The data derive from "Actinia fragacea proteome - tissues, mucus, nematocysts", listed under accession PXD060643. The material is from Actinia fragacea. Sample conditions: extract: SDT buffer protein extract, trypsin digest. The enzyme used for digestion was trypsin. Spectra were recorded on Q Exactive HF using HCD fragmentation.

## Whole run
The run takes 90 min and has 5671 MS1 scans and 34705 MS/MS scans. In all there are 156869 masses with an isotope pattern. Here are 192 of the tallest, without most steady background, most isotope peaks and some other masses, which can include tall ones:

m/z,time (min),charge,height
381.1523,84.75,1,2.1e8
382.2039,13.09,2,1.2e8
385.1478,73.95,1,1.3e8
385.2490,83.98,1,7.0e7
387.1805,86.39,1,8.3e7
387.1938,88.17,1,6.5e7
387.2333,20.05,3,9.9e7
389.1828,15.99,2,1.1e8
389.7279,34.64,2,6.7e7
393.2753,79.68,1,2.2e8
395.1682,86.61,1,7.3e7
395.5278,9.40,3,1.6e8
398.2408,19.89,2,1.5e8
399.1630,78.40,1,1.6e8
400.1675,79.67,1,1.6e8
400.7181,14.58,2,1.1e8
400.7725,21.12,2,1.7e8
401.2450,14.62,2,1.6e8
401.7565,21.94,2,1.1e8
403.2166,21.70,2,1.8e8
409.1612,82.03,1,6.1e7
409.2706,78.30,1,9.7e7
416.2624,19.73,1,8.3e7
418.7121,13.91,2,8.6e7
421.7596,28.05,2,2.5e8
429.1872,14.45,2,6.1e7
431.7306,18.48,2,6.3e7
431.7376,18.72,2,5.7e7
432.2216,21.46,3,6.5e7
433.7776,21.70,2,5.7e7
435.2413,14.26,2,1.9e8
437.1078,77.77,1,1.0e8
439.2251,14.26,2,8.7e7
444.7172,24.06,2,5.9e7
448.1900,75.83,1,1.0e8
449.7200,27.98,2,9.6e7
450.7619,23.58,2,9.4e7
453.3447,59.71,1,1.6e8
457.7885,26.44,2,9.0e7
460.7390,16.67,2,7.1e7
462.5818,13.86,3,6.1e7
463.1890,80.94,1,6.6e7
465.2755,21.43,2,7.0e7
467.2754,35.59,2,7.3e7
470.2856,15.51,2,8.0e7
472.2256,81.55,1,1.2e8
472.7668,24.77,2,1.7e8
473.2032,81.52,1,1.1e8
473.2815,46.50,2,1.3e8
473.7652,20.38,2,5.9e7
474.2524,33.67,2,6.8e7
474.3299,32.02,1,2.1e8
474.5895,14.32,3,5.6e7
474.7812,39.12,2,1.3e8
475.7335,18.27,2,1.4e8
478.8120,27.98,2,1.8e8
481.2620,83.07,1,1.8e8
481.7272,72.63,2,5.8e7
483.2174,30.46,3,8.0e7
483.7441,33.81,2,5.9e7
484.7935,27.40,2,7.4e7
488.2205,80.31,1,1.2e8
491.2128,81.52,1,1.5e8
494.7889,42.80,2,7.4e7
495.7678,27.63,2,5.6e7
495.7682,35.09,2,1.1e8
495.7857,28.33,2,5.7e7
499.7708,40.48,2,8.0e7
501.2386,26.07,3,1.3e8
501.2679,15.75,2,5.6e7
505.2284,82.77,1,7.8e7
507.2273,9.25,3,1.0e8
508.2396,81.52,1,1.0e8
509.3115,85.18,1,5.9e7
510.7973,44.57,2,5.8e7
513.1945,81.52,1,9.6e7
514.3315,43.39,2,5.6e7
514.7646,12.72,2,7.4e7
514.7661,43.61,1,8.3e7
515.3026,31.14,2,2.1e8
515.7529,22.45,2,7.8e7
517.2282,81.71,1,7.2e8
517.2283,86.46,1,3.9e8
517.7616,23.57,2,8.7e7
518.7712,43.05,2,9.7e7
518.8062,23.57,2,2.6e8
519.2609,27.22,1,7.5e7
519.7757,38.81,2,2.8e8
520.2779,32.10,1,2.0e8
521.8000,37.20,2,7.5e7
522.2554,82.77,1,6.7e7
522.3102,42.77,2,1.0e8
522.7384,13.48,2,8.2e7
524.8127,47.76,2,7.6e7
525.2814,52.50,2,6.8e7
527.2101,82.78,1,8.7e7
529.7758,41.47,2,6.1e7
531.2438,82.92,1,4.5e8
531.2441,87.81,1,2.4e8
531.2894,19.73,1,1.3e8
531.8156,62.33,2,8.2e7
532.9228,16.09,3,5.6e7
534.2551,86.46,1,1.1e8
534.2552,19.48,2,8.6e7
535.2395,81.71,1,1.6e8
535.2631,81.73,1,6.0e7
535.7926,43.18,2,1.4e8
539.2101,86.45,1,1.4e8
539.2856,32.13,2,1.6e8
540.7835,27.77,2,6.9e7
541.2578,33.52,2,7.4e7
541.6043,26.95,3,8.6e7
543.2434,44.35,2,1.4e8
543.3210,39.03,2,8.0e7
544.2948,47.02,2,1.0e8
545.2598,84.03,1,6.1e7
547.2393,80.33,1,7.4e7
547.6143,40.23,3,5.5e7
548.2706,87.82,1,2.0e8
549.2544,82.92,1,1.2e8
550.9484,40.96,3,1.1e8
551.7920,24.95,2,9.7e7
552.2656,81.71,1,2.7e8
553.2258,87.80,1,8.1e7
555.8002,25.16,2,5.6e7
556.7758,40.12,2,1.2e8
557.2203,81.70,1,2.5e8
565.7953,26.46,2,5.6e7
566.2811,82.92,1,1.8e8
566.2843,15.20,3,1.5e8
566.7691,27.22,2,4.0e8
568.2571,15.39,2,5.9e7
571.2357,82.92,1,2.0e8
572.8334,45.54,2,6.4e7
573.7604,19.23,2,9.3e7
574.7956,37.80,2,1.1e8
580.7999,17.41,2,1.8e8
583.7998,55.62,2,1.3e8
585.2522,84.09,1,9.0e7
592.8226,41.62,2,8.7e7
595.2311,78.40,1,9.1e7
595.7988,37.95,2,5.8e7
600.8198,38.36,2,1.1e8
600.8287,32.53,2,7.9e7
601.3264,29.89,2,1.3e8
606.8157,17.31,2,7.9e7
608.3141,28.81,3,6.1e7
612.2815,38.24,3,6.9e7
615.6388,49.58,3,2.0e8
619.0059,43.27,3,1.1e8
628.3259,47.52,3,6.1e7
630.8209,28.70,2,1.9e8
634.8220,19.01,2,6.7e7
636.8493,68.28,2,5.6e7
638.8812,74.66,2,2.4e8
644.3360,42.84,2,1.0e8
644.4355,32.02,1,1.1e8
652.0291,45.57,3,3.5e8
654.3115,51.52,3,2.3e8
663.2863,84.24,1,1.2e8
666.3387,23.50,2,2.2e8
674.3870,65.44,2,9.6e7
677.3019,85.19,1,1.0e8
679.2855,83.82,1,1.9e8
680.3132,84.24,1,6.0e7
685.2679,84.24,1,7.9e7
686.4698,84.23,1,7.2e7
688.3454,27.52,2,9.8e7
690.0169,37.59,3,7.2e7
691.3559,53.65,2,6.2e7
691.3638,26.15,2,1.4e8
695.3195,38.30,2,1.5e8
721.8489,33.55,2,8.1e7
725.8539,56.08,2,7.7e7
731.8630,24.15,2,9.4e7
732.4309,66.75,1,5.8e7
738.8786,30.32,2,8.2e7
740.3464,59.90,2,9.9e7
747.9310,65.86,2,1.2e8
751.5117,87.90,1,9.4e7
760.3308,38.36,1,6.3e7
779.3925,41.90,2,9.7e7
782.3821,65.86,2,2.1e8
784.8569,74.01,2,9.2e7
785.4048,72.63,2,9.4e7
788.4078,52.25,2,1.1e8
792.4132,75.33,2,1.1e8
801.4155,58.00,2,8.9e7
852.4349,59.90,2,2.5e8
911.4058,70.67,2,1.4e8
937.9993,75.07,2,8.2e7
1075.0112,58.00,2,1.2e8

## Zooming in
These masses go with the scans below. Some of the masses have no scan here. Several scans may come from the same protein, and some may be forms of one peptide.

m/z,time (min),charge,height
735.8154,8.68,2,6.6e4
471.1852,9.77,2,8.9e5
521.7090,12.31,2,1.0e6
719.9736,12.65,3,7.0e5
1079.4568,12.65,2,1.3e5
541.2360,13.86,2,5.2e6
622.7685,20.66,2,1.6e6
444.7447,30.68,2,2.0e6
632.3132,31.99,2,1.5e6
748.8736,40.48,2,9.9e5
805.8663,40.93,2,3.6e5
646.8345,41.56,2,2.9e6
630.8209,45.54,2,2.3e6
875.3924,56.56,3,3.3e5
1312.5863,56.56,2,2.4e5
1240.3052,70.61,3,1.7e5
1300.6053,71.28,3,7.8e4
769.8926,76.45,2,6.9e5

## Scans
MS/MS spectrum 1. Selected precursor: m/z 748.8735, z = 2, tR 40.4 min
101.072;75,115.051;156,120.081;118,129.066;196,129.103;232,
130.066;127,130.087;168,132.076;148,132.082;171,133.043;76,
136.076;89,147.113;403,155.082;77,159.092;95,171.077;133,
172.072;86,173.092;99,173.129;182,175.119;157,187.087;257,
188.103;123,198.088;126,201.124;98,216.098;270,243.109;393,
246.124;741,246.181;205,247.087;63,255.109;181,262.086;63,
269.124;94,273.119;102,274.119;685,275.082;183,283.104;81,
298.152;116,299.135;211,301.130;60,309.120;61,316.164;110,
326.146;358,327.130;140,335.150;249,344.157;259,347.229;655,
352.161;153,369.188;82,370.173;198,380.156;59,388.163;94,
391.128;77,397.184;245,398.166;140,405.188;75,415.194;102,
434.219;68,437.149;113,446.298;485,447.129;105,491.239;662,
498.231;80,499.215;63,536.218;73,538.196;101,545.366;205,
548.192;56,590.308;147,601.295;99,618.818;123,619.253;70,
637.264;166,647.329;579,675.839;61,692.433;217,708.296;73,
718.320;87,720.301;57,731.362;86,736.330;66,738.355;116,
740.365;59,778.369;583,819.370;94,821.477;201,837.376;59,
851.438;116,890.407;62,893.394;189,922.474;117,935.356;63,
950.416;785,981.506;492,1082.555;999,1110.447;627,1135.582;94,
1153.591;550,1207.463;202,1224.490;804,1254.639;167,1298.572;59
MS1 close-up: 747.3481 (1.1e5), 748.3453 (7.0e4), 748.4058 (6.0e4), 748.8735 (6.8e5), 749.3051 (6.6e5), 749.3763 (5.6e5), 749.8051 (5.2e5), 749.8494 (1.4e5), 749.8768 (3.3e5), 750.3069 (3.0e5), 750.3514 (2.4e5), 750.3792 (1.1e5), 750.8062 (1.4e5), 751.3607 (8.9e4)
Peak annotations: 147.11 [y1] | 246.18 [y2] | 347.23 [y3] | 446.30 [y4] | 545.37 [y5] | 692.43 [y6] | 821.48 [y7] | 981.51 [y8] | 1082.56 [y9] | 1153.59 [y10] | 1254.64 [y11] | 129.07 [b2] | 243.11 [b3] | 344.16 [b4] | 415.19 [b5] | 129.10 [y1-H2O] | 130.09 [y1-NH3] | 1135.58 [y10-H2O] | 618.82 [y11-H2O 2+] | 675.84 [y12-H2O 2+] | 326.15 [b4-H2O] | 327.13 [b4-NH3] | 397.18 [b5-H2O] | 398.17 [b5-NH3] | 498.23 [b6-H2O] | 499.22 [b6-NH3] | 935.36 [b9-NH3] | 101.07 [a2] | 316.16 [a4] | 740.37 [precursor-NH3 2+] | 255.11 [internal GNT-H2O] | 273.12 [internal GNT] | 391.13 [internal TC[+57.0215]E] | 437.15 [internal C[+57.0215]EF] | 536.22 [internal C[+57.0215]EFV] | 538.20 [internal TC[+57.0215]EF] | 120.08 [Imm-F] | 133.04 [Imm-C(cam)]
Plausible peptides: {"AGNTATC[+57.0215]EFVVTVK": 0.99}
Likely also present: SWNC[+57.0215]GDMGVGVC[+57.0215]R, 2+, precursor 749.30. Ions: 175.12 [y1] | 274.12 [b2] | 335.15 [y2] | 388.16 [b3] | 434.22 [y3] | 491.24 [y4] | 548.19 [b4] | 590.31 [y5] | 647.33 [y6] | 778.37 [y7] | 893.39 [y8] | 950.42 [y9] | 1110.45 [y10] | 1224.49 [y11]

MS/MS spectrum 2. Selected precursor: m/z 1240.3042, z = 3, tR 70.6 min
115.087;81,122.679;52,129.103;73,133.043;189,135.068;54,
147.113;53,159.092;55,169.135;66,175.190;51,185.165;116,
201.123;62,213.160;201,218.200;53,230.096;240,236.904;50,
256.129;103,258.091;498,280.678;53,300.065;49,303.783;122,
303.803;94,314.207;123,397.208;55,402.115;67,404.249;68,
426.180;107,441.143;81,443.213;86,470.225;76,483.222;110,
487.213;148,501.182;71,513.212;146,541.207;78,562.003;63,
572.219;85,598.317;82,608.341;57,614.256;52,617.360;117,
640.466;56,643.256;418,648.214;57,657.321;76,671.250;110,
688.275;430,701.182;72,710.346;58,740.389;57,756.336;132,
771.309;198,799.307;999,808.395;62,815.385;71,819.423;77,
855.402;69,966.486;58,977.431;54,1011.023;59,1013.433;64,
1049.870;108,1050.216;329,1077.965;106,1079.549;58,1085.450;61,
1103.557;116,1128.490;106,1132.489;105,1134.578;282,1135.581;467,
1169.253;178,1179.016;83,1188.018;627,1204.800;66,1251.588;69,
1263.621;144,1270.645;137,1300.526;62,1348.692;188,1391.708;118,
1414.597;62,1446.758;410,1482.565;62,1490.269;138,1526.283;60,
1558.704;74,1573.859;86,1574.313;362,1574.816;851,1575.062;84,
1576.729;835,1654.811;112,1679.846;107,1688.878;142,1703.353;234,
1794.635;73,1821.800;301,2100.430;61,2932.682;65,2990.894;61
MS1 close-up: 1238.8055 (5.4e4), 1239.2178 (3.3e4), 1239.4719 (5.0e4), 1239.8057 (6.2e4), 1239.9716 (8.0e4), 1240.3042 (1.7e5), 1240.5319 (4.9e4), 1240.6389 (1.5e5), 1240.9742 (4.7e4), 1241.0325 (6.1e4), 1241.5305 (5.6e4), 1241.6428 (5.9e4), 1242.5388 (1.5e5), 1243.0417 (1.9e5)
Peak annotations: 147.11 [y1] | 404.25 [y4] | 617.36 [y6] | 819.42 [y8] | 966.49 [y9] | 1134.58 [y11] | 1263.62 [y12] | 1270.65 [y24 2+] | 1348.69 [y26 2+] | 1446.76 [y28 2+] | 1490.27 [y29 2+] | 1574.31 [y31 2+] | 1169.25 [y34 3+] | 213.16 [b2] | 314.21 [b3] | 1079.55 [b11] | 129.10 [y1-H2O] | 808.40 [b8-H2O] | 185.17 [a2] | 133.04 [Imm-C(cam)] | 159.09 [Imm-W] | 1135.58 [y11 isotope] | 1574.82 [y31 2+ isotope]
Plausible peptides: {"IVTPC[+57.0215]PASPVGVLTTTSSATVTWQEPAFSDNVGVTK selected as M+1": 0.90}

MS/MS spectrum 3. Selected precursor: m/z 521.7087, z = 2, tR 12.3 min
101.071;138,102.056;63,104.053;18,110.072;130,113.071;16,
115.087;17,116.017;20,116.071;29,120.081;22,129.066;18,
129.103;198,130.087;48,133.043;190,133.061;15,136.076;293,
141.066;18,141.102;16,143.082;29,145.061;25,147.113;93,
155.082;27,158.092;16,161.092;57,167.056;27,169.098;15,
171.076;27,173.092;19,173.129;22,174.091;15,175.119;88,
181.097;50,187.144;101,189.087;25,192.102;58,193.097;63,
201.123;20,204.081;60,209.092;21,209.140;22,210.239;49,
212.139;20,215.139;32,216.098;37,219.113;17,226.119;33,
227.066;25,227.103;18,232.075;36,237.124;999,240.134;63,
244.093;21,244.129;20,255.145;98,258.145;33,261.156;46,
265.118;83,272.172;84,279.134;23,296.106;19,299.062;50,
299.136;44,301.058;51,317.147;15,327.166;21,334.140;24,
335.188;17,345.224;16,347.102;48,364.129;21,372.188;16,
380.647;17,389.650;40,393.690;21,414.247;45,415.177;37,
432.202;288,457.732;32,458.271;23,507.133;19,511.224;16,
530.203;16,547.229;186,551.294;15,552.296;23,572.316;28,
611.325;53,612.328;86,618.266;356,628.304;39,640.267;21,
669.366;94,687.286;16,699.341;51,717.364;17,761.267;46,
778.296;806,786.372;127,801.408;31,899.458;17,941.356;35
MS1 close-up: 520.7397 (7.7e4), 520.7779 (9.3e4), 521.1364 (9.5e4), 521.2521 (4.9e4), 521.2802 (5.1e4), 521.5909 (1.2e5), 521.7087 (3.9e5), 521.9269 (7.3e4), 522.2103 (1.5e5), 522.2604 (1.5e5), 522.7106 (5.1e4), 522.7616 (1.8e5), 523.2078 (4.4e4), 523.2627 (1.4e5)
Peak annotations: 175.12 [y1] | 272.17 [y2] | 432.20 [y3] | 547.23 [y4] | 618.27 [y5] | 778.30 [y6] | 389.65 [y6 2+] | 941.36 [y7] | 265.12 [b2] | 158.09 [y1-NH3] | 255.15 [y2-NH3] | 415.18 [y3-NH3] | 530.20 [y4-NH3] | 761.27 [y6-NH3] | 380.65 [y6-H2O 2+] | 237.12 [a2] | 204.08 [internal C[+57.0215]A-CO] | 232.08 [internal C[+57.0215]A] | 347.10 [internal C[+57.0215]AD] | 507.13 [internal C[+57.0215]ADC[+57.0215]] | 133.04 [Imm-C(cam)] | 136.08 [Imm-Y]
Plausible peptides: {"TYC[+57.0215]ADC[+57.0215]PR": 0.99}

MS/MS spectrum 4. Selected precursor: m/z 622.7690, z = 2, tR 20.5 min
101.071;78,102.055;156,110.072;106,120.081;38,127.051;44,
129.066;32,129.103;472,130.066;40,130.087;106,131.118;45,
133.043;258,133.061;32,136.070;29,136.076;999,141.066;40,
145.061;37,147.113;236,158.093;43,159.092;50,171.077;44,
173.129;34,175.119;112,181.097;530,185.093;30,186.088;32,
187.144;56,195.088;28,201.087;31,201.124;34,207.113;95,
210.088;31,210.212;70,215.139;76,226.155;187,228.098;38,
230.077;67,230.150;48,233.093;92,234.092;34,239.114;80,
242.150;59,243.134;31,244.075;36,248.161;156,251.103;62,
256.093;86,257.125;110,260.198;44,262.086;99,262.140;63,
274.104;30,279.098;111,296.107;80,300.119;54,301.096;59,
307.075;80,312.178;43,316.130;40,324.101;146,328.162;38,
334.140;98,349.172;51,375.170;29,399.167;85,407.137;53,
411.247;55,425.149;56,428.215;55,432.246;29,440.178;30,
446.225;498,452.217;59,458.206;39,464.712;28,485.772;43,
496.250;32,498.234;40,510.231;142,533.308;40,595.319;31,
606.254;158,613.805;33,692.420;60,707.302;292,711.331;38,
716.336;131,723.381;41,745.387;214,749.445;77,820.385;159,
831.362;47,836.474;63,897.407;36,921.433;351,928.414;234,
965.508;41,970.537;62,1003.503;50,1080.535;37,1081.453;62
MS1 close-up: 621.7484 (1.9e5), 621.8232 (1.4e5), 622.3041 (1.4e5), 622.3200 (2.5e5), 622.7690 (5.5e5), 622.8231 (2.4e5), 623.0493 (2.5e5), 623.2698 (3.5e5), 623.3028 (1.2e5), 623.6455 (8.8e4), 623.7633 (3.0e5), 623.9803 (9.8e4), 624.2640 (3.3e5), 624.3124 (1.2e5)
Peak annotations: 147.11 [y1] | 262.14 [y2] | 349.17 [y3] | 446.23 [y4] | 606.25 [y5] | 707.30 [y6] | 820.39 [y7] | 921.43 [y8] | 324.10 [b2] | 425.15 [b3] | 129.10 [y1-H2O] | 130.09 [y1-NH3] | 428.22 [y4-H2O] | 452.22 [y8-H2O 2+] | 407.14 [b3-H2O] | 296.11 [a2] | 300.12 [internal PSD] | 375.17 [internal C[+57.0215]TI] | 133.04 [Imm-C(cam)] | 136.08 [Imm-Y]
Plausible peptides: {"YC[+57.0215]TITC[+57.0215]PSDK": 0.99}

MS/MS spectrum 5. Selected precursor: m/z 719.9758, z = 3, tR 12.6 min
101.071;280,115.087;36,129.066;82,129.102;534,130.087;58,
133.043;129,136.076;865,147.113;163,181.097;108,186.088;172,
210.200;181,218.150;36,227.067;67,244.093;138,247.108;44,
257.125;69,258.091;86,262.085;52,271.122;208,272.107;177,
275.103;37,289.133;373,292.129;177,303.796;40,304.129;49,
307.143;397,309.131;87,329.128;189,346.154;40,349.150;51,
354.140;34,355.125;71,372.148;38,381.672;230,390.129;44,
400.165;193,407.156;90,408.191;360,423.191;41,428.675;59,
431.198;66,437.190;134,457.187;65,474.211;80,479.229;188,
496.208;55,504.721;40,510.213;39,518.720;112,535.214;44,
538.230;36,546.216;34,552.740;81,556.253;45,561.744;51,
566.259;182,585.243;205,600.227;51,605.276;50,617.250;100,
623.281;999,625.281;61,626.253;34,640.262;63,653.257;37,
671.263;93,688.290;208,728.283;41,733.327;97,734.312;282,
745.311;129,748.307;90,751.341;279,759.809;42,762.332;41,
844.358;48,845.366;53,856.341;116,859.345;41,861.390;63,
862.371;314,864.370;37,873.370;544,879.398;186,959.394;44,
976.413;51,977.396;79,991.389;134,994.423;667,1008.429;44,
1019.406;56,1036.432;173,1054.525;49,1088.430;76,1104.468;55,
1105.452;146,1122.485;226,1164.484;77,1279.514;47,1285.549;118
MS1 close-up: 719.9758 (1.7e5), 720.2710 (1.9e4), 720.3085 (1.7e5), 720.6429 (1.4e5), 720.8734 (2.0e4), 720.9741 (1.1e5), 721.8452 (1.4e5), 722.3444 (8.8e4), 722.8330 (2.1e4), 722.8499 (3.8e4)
Peak annotations: 147.11 [y1] | 307.14 [y2] | 408.19 [y3] | 479.23 [y4] | 566.26 [y5] | 623.28 [y6] | 751.34 [y7] | 879.40 [y8] | 994.42 [y9] | 1122.49 [y10] | 561.74 [y10 2+] | 1285.55 [y11] | 289.13 [b2] | 546.22 [b4] | 617.25 [b5] | 309.13 [b5 2+] | 688.29 [b6] | 745.31 [b7] | 873.37 [b8] | 437.19 [b8 2+] | 1036.43 [b9] | 518.72 [b9 2+] | 1164.48 [b10] | 1279.51 [b11] | 640.26 [b11 2+] | 129.10 [y1-H2O] | 130.09 [y1-NH3] | 605.28 [y6-H2O] | 733.33 [y7-H2O] | 734.31 [y7-NH3] | 861.39 [y8-H2O] | 862.37 [y8-NH3] | 431.20 [y8-H2O 2+] | 976.41 [y9-H2O] | 977.40 [y9-NH3] | 1104.47 [y10-H2O] | 1105.45 [y10-NH3] | 552.74 [y10-H2O 2+] | 762.33 [y14-H2O 2+] | 271.12 [b2-H2O] | 272.11 [b2-NH3] | 600.23 [b5-NH3] | 671.26 [b6-NH3] | 728.28 [b7-NH3] | 856.34 [b8-NH3] | 428.68 [b8-NH3 2+] | 1019.41 [b9-NH3] | 510.21 [b9-NH3 2+] | 759.81 [b13-NH3 2+] | 133.04 [a1] | 129.07 [internal AG] | 186.09 [internal GQ] | 244.09 [internal QD] | 257.13 [internal QQ] | 258.09 [internal PC[+57.0215]] | 262.09 [internal TC[+57.0215]] | 292.13 [internal QY] | 329.13 [internal PC[+57.0215]A] | 349.15 [internal GQY] | 372.15 [internal QDQ] | 400.17 [internal PC[+57.0215]AA] | 407.16 [internal YQD] | 457.19 [internal PC[+57.0215]AAG] | 535.21 [internal QYQD] | 585.24 [internal PC[+57.0215]AAGQ] | 101.07 [Imm-Q] | 136.08 [Imm-Y]
Plausible peptides: {"C[+57.0215]KPC[+57.0215]AAGQYQDQQGSATC[+57.0215]K": 0.99}

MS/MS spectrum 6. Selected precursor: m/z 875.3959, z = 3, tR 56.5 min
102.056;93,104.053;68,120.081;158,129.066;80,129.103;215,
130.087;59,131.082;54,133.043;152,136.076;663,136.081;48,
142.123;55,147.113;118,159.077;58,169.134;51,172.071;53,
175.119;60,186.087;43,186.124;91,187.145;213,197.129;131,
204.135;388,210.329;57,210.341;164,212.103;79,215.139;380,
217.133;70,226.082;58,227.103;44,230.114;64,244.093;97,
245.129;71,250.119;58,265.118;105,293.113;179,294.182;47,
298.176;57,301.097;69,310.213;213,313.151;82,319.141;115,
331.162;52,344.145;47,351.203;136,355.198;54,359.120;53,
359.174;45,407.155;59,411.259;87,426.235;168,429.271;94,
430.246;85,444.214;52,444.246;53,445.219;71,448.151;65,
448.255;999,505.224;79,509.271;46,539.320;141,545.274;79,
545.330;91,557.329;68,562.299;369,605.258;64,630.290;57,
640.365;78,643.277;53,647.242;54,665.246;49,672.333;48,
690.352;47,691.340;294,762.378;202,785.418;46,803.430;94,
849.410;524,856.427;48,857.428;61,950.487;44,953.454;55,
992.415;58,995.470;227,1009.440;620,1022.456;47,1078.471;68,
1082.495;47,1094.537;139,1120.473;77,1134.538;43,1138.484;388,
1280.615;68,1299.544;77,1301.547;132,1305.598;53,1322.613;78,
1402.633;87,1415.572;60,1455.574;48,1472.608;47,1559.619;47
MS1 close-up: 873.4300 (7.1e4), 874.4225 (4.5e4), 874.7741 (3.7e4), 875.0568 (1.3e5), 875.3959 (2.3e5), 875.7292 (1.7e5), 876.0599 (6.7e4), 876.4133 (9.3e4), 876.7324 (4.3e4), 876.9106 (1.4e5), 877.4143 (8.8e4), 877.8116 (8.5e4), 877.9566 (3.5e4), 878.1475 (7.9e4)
Peak annotations: 147.11 [y1] | 204.14 [y2] | 351.20 [y3] | 448.26 [y4] | 562.30 [y5] | 691.34 [y6] | 762.38 [y7] | 849.41 [y8] | 1009.44 [y9] | 505.22 [y9 2+] | 1138.48 [y10] | 1301.55 [y11] | 1472.61 [y13] | 215.14 [b2] | 429.27 [b4] | 557.33 [b6] | 950.49 [b9] | 1322.61 [b13] | 129.10 [y1-H2O] | 130.09 [y1-NH3] | 186.12 [y2-H2O] | 430.25 [y4-H2O] | 545.27 [y5-NH3] | 992.42 [y9-NH3] | 1120.47 [y10-H2O] | 1455.57 [y13-NH3] | 197.13 [b2-H2O] | 310.21 [b3-H2O] | 411.26 [b4-H2O] | 539.32 [b6-H2O] | 640.37 [b7-H2O] | 803.43 [b8-H2O] | 1134.54 [b11-NH3] | 1305.60 [b13-NH3] | 187.15 [a2] | 129.07 [internal GA] | 131.08 [internal TG-CO] | 159.08 [internal TG] | 172.07 [internal GN] | 212.10 [internal NP] | 217.13 [internal PF-CO] | 226.08 [internal EN-H2O] | 230.11 [internal TGA] | 244.09 [internal EN] | 245.13 [internal PF] | 265.12 [internal TY] | 293.11 [internal YE] | 331.16 [internal TGAT] | 359.17 [internal NPF] | 407.16 [internal YEN] | 448.15 [internal EC[+57.0215]SA] | 102.06 [Imm-E] | 120.08 [Imm-F] | 133.04 [Imm-C(cam)] | 136.08 [Imm-Y]
Plausible peptides: {"LTITGATYENSGNYEC[+57.0215]SAENPFGK selected as M+1": 0.99}

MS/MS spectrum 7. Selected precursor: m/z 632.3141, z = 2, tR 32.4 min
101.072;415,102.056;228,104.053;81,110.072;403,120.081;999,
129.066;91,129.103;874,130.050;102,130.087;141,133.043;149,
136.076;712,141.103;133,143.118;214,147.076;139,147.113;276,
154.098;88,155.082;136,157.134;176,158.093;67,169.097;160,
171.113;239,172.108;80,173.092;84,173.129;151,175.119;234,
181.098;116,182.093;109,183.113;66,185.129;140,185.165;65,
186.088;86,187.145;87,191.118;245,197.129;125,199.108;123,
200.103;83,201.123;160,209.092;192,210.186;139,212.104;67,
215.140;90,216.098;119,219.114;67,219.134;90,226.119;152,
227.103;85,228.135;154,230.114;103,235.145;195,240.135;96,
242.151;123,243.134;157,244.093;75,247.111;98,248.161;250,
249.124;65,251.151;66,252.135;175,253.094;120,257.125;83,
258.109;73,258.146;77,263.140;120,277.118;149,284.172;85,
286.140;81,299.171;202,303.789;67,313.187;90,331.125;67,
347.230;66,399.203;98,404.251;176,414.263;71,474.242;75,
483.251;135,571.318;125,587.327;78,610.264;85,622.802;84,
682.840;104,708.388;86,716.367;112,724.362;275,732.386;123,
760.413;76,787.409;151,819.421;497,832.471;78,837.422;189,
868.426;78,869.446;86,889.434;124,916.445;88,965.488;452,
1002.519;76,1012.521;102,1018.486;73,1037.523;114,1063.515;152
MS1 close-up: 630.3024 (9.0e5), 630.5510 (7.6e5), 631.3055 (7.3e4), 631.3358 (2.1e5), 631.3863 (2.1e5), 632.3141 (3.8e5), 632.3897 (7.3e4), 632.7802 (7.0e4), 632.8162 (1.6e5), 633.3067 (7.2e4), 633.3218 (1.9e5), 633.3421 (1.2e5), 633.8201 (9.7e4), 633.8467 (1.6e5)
Peak annotations: 147.11 [y1] | 248.16 [y2] | 347.23 [y3] | 404.25 [y4] | 732.39 [y7] | 819.42 [y8] | 1037.52 [y10] | 227.10 [b2] | 129.10 [y1-H2O] | 130.09 [y1-NH3] | 209.09 [b2-H2O] | 102.06 [a1] | 199.11 [a2] | 240.14 [internal GVT-H2O] | 258.15 [internal GVT] | 120.08 [Imm-F]
Plausible peptides: {"EPAFSDNVGVTK": 0.99}

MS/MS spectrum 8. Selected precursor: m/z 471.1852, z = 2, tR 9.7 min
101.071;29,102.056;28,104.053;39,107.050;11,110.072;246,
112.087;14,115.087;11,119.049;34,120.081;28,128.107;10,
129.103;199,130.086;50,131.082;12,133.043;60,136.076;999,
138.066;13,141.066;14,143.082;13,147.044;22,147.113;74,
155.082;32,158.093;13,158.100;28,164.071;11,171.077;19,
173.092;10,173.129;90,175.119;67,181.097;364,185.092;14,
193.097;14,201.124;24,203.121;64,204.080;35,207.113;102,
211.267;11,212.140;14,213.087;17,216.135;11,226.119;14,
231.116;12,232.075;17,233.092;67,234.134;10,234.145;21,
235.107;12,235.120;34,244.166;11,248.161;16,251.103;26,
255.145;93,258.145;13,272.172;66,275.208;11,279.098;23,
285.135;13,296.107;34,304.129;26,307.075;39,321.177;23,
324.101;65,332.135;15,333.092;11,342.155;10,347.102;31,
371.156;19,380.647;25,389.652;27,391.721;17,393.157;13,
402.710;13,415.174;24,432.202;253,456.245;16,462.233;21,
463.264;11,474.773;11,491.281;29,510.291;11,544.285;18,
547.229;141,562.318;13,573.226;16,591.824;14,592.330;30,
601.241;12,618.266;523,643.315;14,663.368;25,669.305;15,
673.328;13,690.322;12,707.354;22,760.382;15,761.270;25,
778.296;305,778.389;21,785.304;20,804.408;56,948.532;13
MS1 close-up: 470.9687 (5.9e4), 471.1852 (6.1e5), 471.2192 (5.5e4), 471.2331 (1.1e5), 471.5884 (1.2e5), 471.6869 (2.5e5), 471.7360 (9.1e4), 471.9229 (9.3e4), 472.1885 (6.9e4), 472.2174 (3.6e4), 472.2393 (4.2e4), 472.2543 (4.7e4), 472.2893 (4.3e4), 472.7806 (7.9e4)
Against scan 3, the neutral mass is about 101.05 Da lighter. Shared peaks include scan 3's y1, y2, y3, y4, y5, y6 and y6 2+.
Peak annotations: 175.12 [y1] | 272.17 [y2] | 432.20 [y3] | 547.23 [y4] | 618.27 [y5] | 778.30 [y6] | 389.65 [y6 2+] | 324.10 [b2] | 158.09 [y1-NH3] | 255.15 [y2-NH3] | 415.17 [y3-NH3] | 601.24 [y5-NH3] | 761.27 [y6-NH3] | 380.65 [y6-H2O 2+] | 296.11 [a2] | 204.08 [internal C[+57.0215]A-CO] | 232.08 [internal C[+57.0215]A] | 347.10 [internal C[+57.0215]AD] | 112.09 [Imm-R-NH3] | 133.04 [Imm-C(cam)] | 136.08 [Imm-Y]
Plausible peptides: {"YC[+57.0215]ADC[+57.0215]PR": 0.99}

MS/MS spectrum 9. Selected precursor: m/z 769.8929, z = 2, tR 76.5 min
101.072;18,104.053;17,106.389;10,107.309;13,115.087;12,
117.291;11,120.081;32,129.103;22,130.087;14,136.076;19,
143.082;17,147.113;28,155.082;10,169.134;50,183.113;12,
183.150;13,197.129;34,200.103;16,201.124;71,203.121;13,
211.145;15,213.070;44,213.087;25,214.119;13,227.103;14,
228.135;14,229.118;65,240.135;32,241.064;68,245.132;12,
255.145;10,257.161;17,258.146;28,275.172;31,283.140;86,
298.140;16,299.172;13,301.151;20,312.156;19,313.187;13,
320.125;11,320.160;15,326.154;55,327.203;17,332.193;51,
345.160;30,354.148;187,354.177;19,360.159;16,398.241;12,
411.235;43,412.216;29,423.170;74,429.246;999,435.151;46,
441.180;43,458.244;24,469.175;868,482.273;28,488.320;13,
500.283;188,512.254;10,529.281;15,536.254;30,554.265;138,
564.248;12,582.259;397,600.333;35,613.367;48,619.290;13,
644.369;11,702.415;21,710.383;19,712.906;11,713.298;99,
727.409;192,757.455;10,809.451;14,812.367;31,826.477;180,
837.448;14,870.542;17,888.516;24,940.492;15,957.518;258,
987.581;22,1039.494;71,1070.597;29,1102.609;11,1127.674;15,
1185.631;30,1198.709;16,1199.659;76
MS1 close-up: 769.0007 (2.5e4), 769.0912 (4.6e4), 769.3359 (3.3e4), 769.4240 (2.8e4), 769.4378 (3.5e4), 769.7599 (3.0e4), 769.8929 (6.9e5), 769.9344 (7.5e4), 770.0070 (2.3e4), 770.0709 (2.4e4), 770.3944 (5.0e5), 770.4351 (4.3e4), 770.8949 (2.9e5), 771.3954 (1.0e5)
Peak annotations: 147.11 [y1] | 275.17 [y2] | 332.19 [y3] | 429.25 [y4] | 500.28 [y5] | 613.37 [y6] | 727.41 [y7] | 826.48 [y8] | 957.52 [y9] | 1070.60 [y10] | 1185.63 [y11] | 241.06 [b2] | 354.15 [b3] | 469.18 [b4] | 582.26 [b5] | 713.30 [b6] | 812.37 [b7] | 1039.49 [b9] | 129.10 [y1-H2O] | 130.09 [y1-NH3] | 257.16 [y2-H2O] | 258.15 [y2-NH3] | 411.24 [y4-H2O] | 412.22 [y4-NH3] | 710.38 [y7-NH3] | 809.45 [y8-NH3] | 940.49 [y9-NH3] | 564.25 [b5-H2O] | 213.07 [a2] | 326.15 [a3] | 441.18 [a4] | 554.27 [a5] | 155.08 [internal PG] | 183.15 [internal PI-CO] | 201.12 [internal ID-CO] | 211.15 [internal PI] | 214.12 [internal VN] | 228.14 [internal NL] | 229.12 [internal ID] | 245.13 [internal IM] | 283.14 [internal PGQ] | 299.17 [internal NLA] | 327.20 [internal VNL] | 345.16 [internal MVN] | 354.18 [internal APGQ] | 360.16 [internal DIM] | 398.24 [internal VNLA] | 458.24 [internal IMVN] | 101.07 [Imm-Q] | 104.05 [Imm-M]
Plausible peptides: {"C[+39.9949]PIDIMVNLAPGQK": 0.75, "none of these": 0.25}

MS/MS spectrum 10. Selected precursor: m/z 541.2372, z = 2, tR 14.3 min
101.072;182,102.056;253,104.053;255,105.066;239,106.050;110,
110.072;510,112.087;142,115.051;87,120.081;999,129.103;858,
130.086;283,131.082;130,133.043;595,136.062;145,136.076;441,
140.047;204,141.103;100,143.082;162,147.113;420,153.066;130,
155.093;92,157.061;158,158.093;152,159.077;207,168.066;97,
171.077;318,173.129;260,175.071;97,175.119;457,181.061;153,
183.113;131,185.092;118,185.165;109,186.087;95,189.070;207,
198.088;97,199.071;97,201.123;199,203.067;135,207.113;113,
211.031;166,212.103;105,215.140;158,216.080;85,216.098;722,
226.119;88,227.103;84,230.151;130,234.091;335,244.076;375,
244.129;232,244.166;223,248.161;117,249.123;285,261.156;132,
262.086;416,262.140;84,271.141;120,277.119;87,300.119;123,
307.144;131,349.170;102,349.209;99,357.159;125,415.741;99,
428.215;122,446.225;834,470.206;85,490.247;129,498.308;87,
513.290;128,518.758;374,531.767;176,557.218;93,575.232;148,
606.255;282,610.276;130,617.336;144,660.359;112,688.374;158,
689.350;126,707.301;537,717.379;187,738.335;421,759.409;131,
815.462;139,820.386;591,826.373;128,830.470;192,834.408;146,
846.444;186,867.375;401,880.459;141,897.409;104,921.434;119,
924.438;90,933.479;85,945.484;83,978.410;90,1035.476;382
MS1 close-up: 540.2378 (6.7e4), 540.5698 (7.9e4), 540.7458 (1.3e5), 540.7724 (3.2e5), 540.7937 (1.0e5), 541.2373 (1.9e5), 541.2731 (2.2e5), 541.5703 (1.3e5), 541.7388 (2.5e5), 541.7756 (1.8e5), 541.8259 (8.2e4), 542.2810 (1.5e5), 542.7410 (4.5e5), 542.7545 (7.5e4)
Compared with scan 4, this peptide measures about 163.06 Da lighter. Recurring here: scan 4's y1, y2, y3, y4, y5, y6, y7 and y8. Shifted by that mass: scan 4's b3 to 262.09 (b2 here).
Peak annotations: 147.11 [y1] | 262.14 [y2] | 349.17 [y3] | 446.23 [y4] | 606.26 [y5] | 707.30 [y6] | 820.39 [y7] | 921.43 [y8] | 262.09 [b2] | 129.10 [y1-H2O] | 130.09 [y1-NH3] | 244.13 [y2-H2O] | 428.22 [y4-H2O] | 244.08 [b2-H2O] | 357.16 [b3-H2O] | 133.04 [a1] | 234.09 [a2] | 300.12 [internal PSD]
Plausible peptides: {"C[+57.0215]TITC[+57.0215]PSDK": 0.99}

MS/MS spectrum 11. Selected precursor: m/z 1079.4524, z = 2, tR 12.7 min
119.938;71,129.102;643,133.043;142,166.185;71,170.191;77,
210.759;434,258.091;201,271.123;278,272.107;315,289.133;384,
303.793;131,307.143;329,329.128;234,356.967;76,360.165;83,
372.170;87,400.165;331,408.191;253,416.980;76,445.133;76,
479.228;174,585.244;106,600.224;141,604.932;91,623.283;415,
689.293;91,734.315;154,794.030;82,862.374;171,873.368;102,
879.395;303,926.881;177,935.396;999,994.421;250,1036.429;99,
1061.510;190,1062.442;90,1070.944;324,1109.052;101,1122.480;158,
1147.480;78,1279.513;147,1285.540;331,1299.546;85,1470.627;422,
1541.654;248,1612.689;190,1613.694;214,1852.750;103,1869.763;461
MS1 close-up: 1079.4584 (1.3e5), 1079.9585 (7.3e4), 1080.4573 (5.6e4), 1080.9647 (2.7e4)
The same neutral mass as scan 5, at another charge and at about the same time. Shared peaks include scan 5's y2, y3, y4, y6, y8, y9, y10 and y11.
Peak annotations: 307.14 [y2] | 408.19 [y3] | 479.23 [y4] | 623.28 [y6] | 879.40 [y8] | 994.42 [y9] | 1122.48 [y10] | 1285.54 [y11] | 1470.63 [y13] | 1541.65 [y14] | 1612.69 [y15] | 1869.76 [y17] | 935.40 [y17 2+] | 289.13 [b2] | 873.37 [b8] | 1036.43 [b9] | 1279.51 [b11] | 129.10 [y1-H2O] | 734.32 [y7-NH3] | 862.37 [y8-NH3] | 1852.75 [y17-NH3] | 926.88 [y17-NH3 2+] | 271.12 [b2-H2O] | 272.11 [b2-NH3] | 600.22 [b5-NH3] | 1147.48 [b10-NH3] | 133.04 [a1] | 1070.94 [precursor-NH3 2+] | 258.09 [internal PC[+57.0215]] | 329.13 [internal PC[+57.0215]A] | 400.17 [internal PC[+57.0215]AA] | 585.24 [internal PC[+57.0215]AAGQ] | 1613.69 [y15 isotope]
Plausible peptides: {"C[+57.0215]KPC[+57.0215]AAGQYQDQQGSATC[+57.0215]K": 0.90}

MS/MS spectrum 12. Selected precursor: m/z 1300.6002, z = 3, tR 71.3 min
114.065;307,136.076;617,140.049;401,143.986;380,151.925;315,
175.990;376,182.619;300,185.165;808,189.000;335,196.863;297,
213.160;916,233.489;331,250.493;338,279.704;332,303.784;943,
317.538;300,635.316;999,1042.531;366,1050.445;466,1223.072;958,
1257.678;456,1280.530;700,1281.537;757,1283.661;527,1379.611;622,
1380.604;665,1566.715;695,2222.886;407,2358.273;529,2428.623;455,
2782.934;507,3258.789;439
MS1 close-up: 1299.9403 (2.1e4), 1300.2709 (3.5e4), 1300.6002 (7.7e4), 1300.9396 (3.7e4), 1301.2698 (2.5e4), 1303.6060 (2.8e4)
Peak annotations: 1566.72 [y30 2+] | 1380.60 [b13]
Plausible peptides: {"WDPTPAVPDC[+57.0215]VAAALKDDSSC[+57.0215]TGNQVEM[+15.9949]AIAFSSGSK selected as M+1": 0.35, "none of these": 0.65}

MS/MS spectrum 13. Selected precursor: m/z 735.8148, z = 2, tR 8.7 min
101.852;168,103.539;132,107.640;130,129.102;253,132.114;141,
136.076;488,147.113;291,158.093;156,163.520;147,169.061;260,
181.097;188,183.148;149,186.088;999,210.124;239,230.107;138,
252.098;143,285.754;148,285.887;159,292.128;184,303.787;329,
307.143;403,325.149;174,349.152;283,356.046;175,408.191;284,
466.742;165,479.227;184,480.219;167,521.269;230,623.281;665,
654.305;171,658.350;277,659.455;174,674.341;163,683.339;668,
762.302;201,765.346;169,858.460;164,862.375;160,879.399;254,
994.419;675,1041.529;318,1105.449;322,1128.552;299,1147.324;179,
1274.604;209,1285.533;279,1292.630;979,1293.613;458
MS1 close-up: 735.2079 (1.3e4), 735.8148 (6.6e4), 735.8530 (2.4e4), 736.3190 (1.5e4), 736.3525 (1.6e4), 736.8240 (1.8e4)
Against scan 11, this peptide measures about 687.28 Da lighter. The peaks in common include scan 11's y2, y3, y4, y6, y8 and y9. Shifted by that mass: scan 11's b8 to 186.09 (b2 here), b9 to 349.15 (b3 here).
Peak annotations: 147.11 [y1] | 307.14 [y2] | 408.19 [y3] | 479.23 [y4] | 623.28 [y6] | 879.40 [y8] | 994.42 [y9] | 186.09 [b2] | 349.15 [b3] | 129.10 [y1-H2O] | 862.38 [y8-NH3] | 1105.45 [y10-NH3] | 169.06 [b2-NH3] | 158.09 [a2] | 292.13 [internal QY] | 136.08 [Imm-Y]
Plausible peptides: {"GQYQDQQGSATC[+57.0215]K": 0.99}

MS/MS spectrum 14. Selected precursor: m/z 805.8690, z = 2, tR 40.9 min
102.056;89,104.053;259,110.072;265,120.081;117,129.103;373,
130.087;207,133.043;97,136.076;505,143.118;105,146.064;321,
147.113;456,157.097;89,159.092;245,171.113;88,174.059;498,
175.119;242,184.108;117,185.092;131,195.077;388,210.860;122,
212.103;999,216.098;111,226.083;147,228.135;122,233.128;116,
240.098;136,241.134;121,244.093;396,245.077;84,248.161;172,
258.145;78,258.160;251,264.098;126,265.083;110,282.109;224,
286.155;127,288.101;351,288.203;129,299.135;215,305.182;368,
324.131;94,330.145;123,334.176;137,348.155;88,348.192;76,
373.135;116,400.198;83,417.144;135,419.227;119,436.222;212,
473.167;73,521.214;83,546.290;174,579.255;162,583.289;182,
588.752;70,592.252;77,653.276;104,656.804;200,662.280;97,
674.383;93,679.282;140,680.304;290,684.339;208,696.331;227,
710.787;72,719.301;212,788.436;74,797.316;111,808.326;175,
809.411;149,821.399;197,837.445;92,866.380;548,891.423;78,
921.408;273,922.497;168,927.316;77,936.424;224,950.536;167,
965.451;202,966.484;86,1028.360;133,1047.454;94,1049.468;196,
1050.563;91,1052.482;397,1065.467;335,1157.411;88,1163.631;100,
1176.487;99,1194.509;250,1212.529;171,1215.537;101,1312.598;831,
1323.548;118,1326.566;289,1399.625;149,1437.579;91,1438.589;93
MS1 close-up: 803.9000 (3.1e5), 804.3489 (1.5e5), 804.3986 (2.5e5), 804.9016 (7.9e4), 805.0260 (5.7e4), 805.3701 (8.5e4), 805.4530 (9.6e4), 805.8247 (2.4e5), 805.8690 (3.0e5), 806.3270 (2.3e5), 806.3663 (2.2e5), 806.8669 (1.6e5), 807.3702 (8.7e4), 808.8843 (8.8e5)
Peak annotations: 147.11 [y1] | 305.18 [y3] | 419.23 [y4] | 579.26 [y5] | 680.30 [y6] | 866.38 [y7] | 965.45 [y8] | 1052.48 [y9] | 1215.54 [y10] | 1312.60 [y11] | 656.80 [y11 2+] | 1399.63 [y12] | 212.10 [b2] | 299.14 [b3] | 129.10 [y1-H2O] | 130.09 [y1-NH3] | 195.08 [b2-NH3] | 282.11 [b3-NH3] | 184.11 [a2] | 330.15 [internal SPY-H2O] | 348.16 [internal SPY] | 133.04 [Imm-C(cam)] | 136.08 [Imm-Y] | 159.09 [Imm-W]
Plausible peptides: {"NPSPYSVWTC[+57.0215]NSAK": 0.99}

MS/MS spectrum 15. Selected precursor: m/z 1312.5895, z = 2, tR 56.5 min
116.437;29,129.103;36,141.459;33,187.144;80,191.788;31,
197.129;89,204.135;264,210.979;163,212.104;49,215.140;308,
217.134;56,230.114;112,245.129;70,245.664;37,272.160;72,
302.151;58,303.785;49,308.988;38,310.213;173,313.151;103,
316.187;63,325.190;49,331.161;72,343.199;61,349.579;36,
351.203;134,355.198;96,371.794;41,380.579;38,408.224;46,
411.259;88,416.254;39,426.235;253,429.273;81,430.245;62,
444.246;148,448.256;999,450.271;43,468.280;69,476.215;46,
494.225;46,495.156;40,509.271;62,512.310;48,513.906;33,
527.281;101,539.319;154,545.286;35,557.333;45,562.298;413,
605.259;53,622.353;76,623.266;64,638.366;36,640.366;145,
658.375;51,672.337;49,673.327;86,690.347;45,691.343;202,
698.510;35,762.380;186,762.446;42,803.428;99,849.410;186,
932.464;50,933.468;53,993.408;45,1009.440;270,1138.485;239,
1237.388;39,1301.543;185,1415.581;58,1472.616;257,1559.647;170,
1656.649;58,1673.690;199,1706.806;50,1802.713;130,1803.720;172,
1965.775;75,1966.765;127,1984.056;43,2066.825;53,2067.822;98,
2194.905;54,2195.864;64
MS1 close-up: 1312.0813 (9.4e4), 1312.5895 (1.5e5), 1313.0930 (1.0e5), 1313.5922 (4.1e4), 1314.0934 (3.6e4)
Peak annotations: 204.14 [y2] | 351.20 [y3] | 448.26 [y4] | 562.30 [y5] | 691.34 [y6] | 762.38 [y7] | 849.41 [y8] | 1009.44 [y9] | 1138.49 [y10] | 1301.54 [y11] | 1415.58 [y12] | 1472.62 [y13] | 1559.65 [y14] | 1673.69 [y15] | 1802.71 [y16] | 1965.78 [y17] | 2066.83 [y18] | 2194.91 [y20] | 215.14 [b2] | 429.27 [b4] | 557.33 [b6] | 658.38 [b7] | 129.10 [y1-H2O] | 430.25 [y4-H2O] | 673.33 [y6-H2O] | 1656.65 [y15-NH3] | 197.13 [b2-H2O] | 310.21 [b3-H2O] | 411.26 [b4-H2O] | 468.28 [b5-H2O] | 539.32 [b6-H2O] | 640.37 [b7-H2O] | 803.43 [b8-H2O] | 932.46 [b9-H2O] | 187.14 [a2] | 212.10 [internal NP] | 217.13 [internal PF-CO] | 230.11 [internal TGA] | 245.13 [internal PF] | 272.16 [internal ITG] | 302.15 [internal PFG] | 316.19 [internal TIT] | 331.16 [internal TGAT] | 343.20 [internal ITGA] | 933.47 [b9-H2O isotope] | 1803.72 [y16 isotope] | 1966.77 [y17 isotope] | 2067.82 [y18 isotope]
Plausible peptides: {"LTITGATYENSGNYEC[+57.0215]SAENPFGK selected as M+1": 0.99}

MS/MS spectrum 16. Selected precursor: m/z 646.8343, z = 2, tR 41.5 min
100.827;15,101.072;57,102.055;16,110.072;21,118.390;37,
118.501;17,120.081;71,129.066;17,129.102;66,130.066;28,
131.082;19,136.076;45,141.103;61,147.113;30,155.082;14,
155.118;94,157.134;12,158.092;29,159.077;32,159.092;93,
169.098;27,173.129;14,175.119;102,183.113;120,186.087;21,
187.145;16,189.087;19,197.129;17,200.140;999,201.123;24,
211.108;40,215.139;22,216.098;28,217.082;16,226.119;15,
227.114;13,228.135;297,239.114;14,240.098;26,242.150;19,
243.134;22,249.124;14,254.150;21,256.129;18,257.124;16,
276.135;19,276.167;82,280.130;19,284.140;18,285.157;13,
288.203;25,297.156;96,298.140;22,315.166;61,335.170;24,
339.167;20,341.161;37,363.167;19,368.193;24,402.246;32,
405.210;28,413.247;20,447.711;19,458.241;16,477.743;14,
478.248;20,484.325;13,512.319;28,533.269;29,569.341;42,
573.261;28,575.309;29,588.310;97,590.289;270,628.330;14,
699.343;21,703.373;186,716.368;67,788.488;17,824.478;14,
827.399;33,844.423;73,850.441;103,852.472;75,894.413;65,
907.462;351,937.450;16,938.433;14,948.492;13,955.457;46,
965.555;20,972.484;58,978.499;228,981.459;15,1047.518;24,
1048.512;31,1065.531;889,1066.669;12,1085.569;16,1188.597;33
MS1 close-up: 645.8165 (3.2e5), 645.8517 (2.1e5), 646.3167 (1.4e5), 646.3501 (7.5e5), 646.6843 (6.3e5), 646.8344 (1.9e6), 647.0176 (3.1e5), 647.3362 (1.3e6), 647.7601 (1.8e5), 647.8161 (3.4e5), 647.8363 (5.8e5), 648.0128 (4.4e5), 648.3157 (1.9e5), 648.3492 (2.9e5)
Peak annotations: 175.12 [y1] | 276.17 [y2] | 405.21 [y3] | 533.27 [y4] | 850.44 [y7] | 907.46 [y8] | 978.50 [y9] | 1065.53 [y10] | 228.14 [b2] | 315.17 [b3] | 590.29 [b6] | 703.37 [b7] | 158.09 [y1-NH3] | 1047.52 [y10-H2O] | 1048.51 [y10-NH3] | 211.11 [b2-NH3] | 297.16 [b3-H2O] | 298.14 [b3-NH3] | 368.19 [b4-H2O] | 573.26 [b6-NH3] | 200.14 [a2] | 129.07 [internal AG] | 131.08 [internal SA-CO] | 159.08 [internal SA] | 173.13 [internal IS-CO] | 183.11 [internal IS-H2O] | 186.09 [internal GQ] | 201.12 [internal IS] | 216.10 [internal SAG] | 276.14 [internal AGF] | 363.17 [internal SAGF] | 101.07 [Imm-Q] | 102.06 [Imm-E] | 120.08 [Imm-F]
Plausible peptides: {"NISAGFLGQETR": 0.99}
Likely also present: KANVVGPWIQQQGENLR, 3+, precursor 646.35. Ions: 288.20 [y2] | 402.25 [y3] | 413.25 [b4] | 512.32 [b5] | 569.34 [b6] | 588.31 [y5] | 716.37 [y6] | 844.42 [y7] | 852.47 [b8] | 965.56 [b9] | 972.48 [y8] | 1085.57 [y9]

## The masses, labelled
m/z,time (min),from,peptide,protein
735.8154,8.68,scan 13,GQYQDQQGSATC[+57.0215]K,"Sushi, von Willebrand factor type A, EGF and pentraxin domain-containing protein 1-like (A0A6P8IUS3)"
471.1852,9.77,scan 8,YC[+57.0215]ADC[+57.0215]PR,"Sushi, von Willebrand factor type A, EGF and pentraxin domain-containing protein 1-like (A0A6P8IUS3)"
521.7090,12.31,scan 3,TYC[+57.0215]ADC[+57.0215]PR,"Sushi, von Willebrand factor type A, EGF and pentraxin domain-containing protein 1-like (A0A6P8IUS3)"
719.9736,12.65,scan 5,C[+57.0215]KPC[+57.0215]AAGQYQDQQGSATC[+57.0215]K,"Sushi, von Willebrand factor type A, EGF and pentraxin domain-containing protein 1-like (A0A6P8IUS3)"
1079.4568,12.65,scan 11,C[+57.0215]KPC[+57.0215]AAGQYQDQQGSATC[+57.0215]K,"Sushi, von Willebrand factor type A, EGF and pentraxin domain-containing protein 1-like (A0A6P8IUS3)"
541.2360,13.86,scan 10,C[+57.0215]TITC[+57.0215]PSDK,"Sushi, von Willebrand factor type A, EGF and pentraxin domain-containing protein 1-like (A0A6P8IUS3)"
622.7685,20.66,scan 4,YC[+57.0215]TITC[+57.0215]PSDK,"Sushi, von Willebrand factor type A, EGF and pentraxin domain-containing protein 1-like (A0A6P8IUS3)"
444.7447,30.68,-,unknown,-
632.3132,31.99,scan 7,EPAFSDNVGVTK,"Sushi, von Willebrand factor type A, EGF and pentraxin domain-containing protein 1-like (A0A6P8IUS3)"
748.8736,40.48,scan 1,AGNTATC[+57.0215]EFVVTVK,"Sushi, von Willebrand factor type A, EGF and pentraxin domain-containing protein 1-like (A0A6P8IUS3)"
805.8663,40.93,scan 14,NPSPYSVWTC[+57.0215]NSAK,"Sushi, von Willebrand factor type A, EGF and pentraxin domain-containing protein 1-like (A0A6P8IUS3)"
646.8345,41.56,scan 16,NISAGFLGQETR,"Sushi, von Willebrand factor type A, EGF and pentraxin domain-containing protein 1-like (A0A6P8IUS3)"
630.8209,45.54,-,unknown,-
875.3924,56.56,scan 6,LTITGATYENSGNYEC[+57.0215]SAENPFGK selected as M+1,"Sushi, von Willebrand factor type A, EGF and pentraxin domain-containing protein 1-like (A0A6P8IUS3)"
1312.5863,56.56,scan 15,LTITGATYENSGNYEC[+57.0215]SAENPFGK selected as M+1,"Sushi, von Willebrand factor type A, EGF and pentraxin domain-containing protein 1-like (A0A6P8IUS3)"
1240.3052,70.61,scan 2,IVTPC[+57.0215]PASPVGVLTTTSSATVTWQEPAFSDNVGVTK selected as M+1,"Sushi, von Willebrand factor type A, EGF and pentraxin domain-containing protein 1-like (A0A6P8IUS3)"
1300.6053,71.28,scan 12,WDPTPAVPDC[+57.0215]VAAALKDDSSC[+57.0215]TGNQVEM[+15.9949]AIAFSSGSK selected as M+1 (only a guess),"Sushi, von Willebrand factor type A, EGF and pentraxin domain-containing protein 1-like (A0A6P8IUS3), if the peptide is right"
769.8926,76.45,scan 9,C[+39.9949]PIDIMVNLAPGQK (uncertain),"Sushi, von Willebrand factor type A, EGF and pentraxin domain-containing protein 1-like (A0A6P8IUS3), if the peptide is right"

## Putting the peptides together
- Scans 1, 2, 3, 4, 5, 6, 7, 8, 10, 11, 13, 14, 15 and 16: 12 peptides of Sushi, von Willebrand factor type A, EGF and pentraxin domain-containing protein 1-like (LOC116304347, A0A6P8IUS3, Actinia tenebrosa). These scans cover residues 494-529, 555-568, 593-602, 607-620, 658-665, 674-692, 808-819 and 834-857 of its 884 residues. Scans 9 and 12 may belong here too.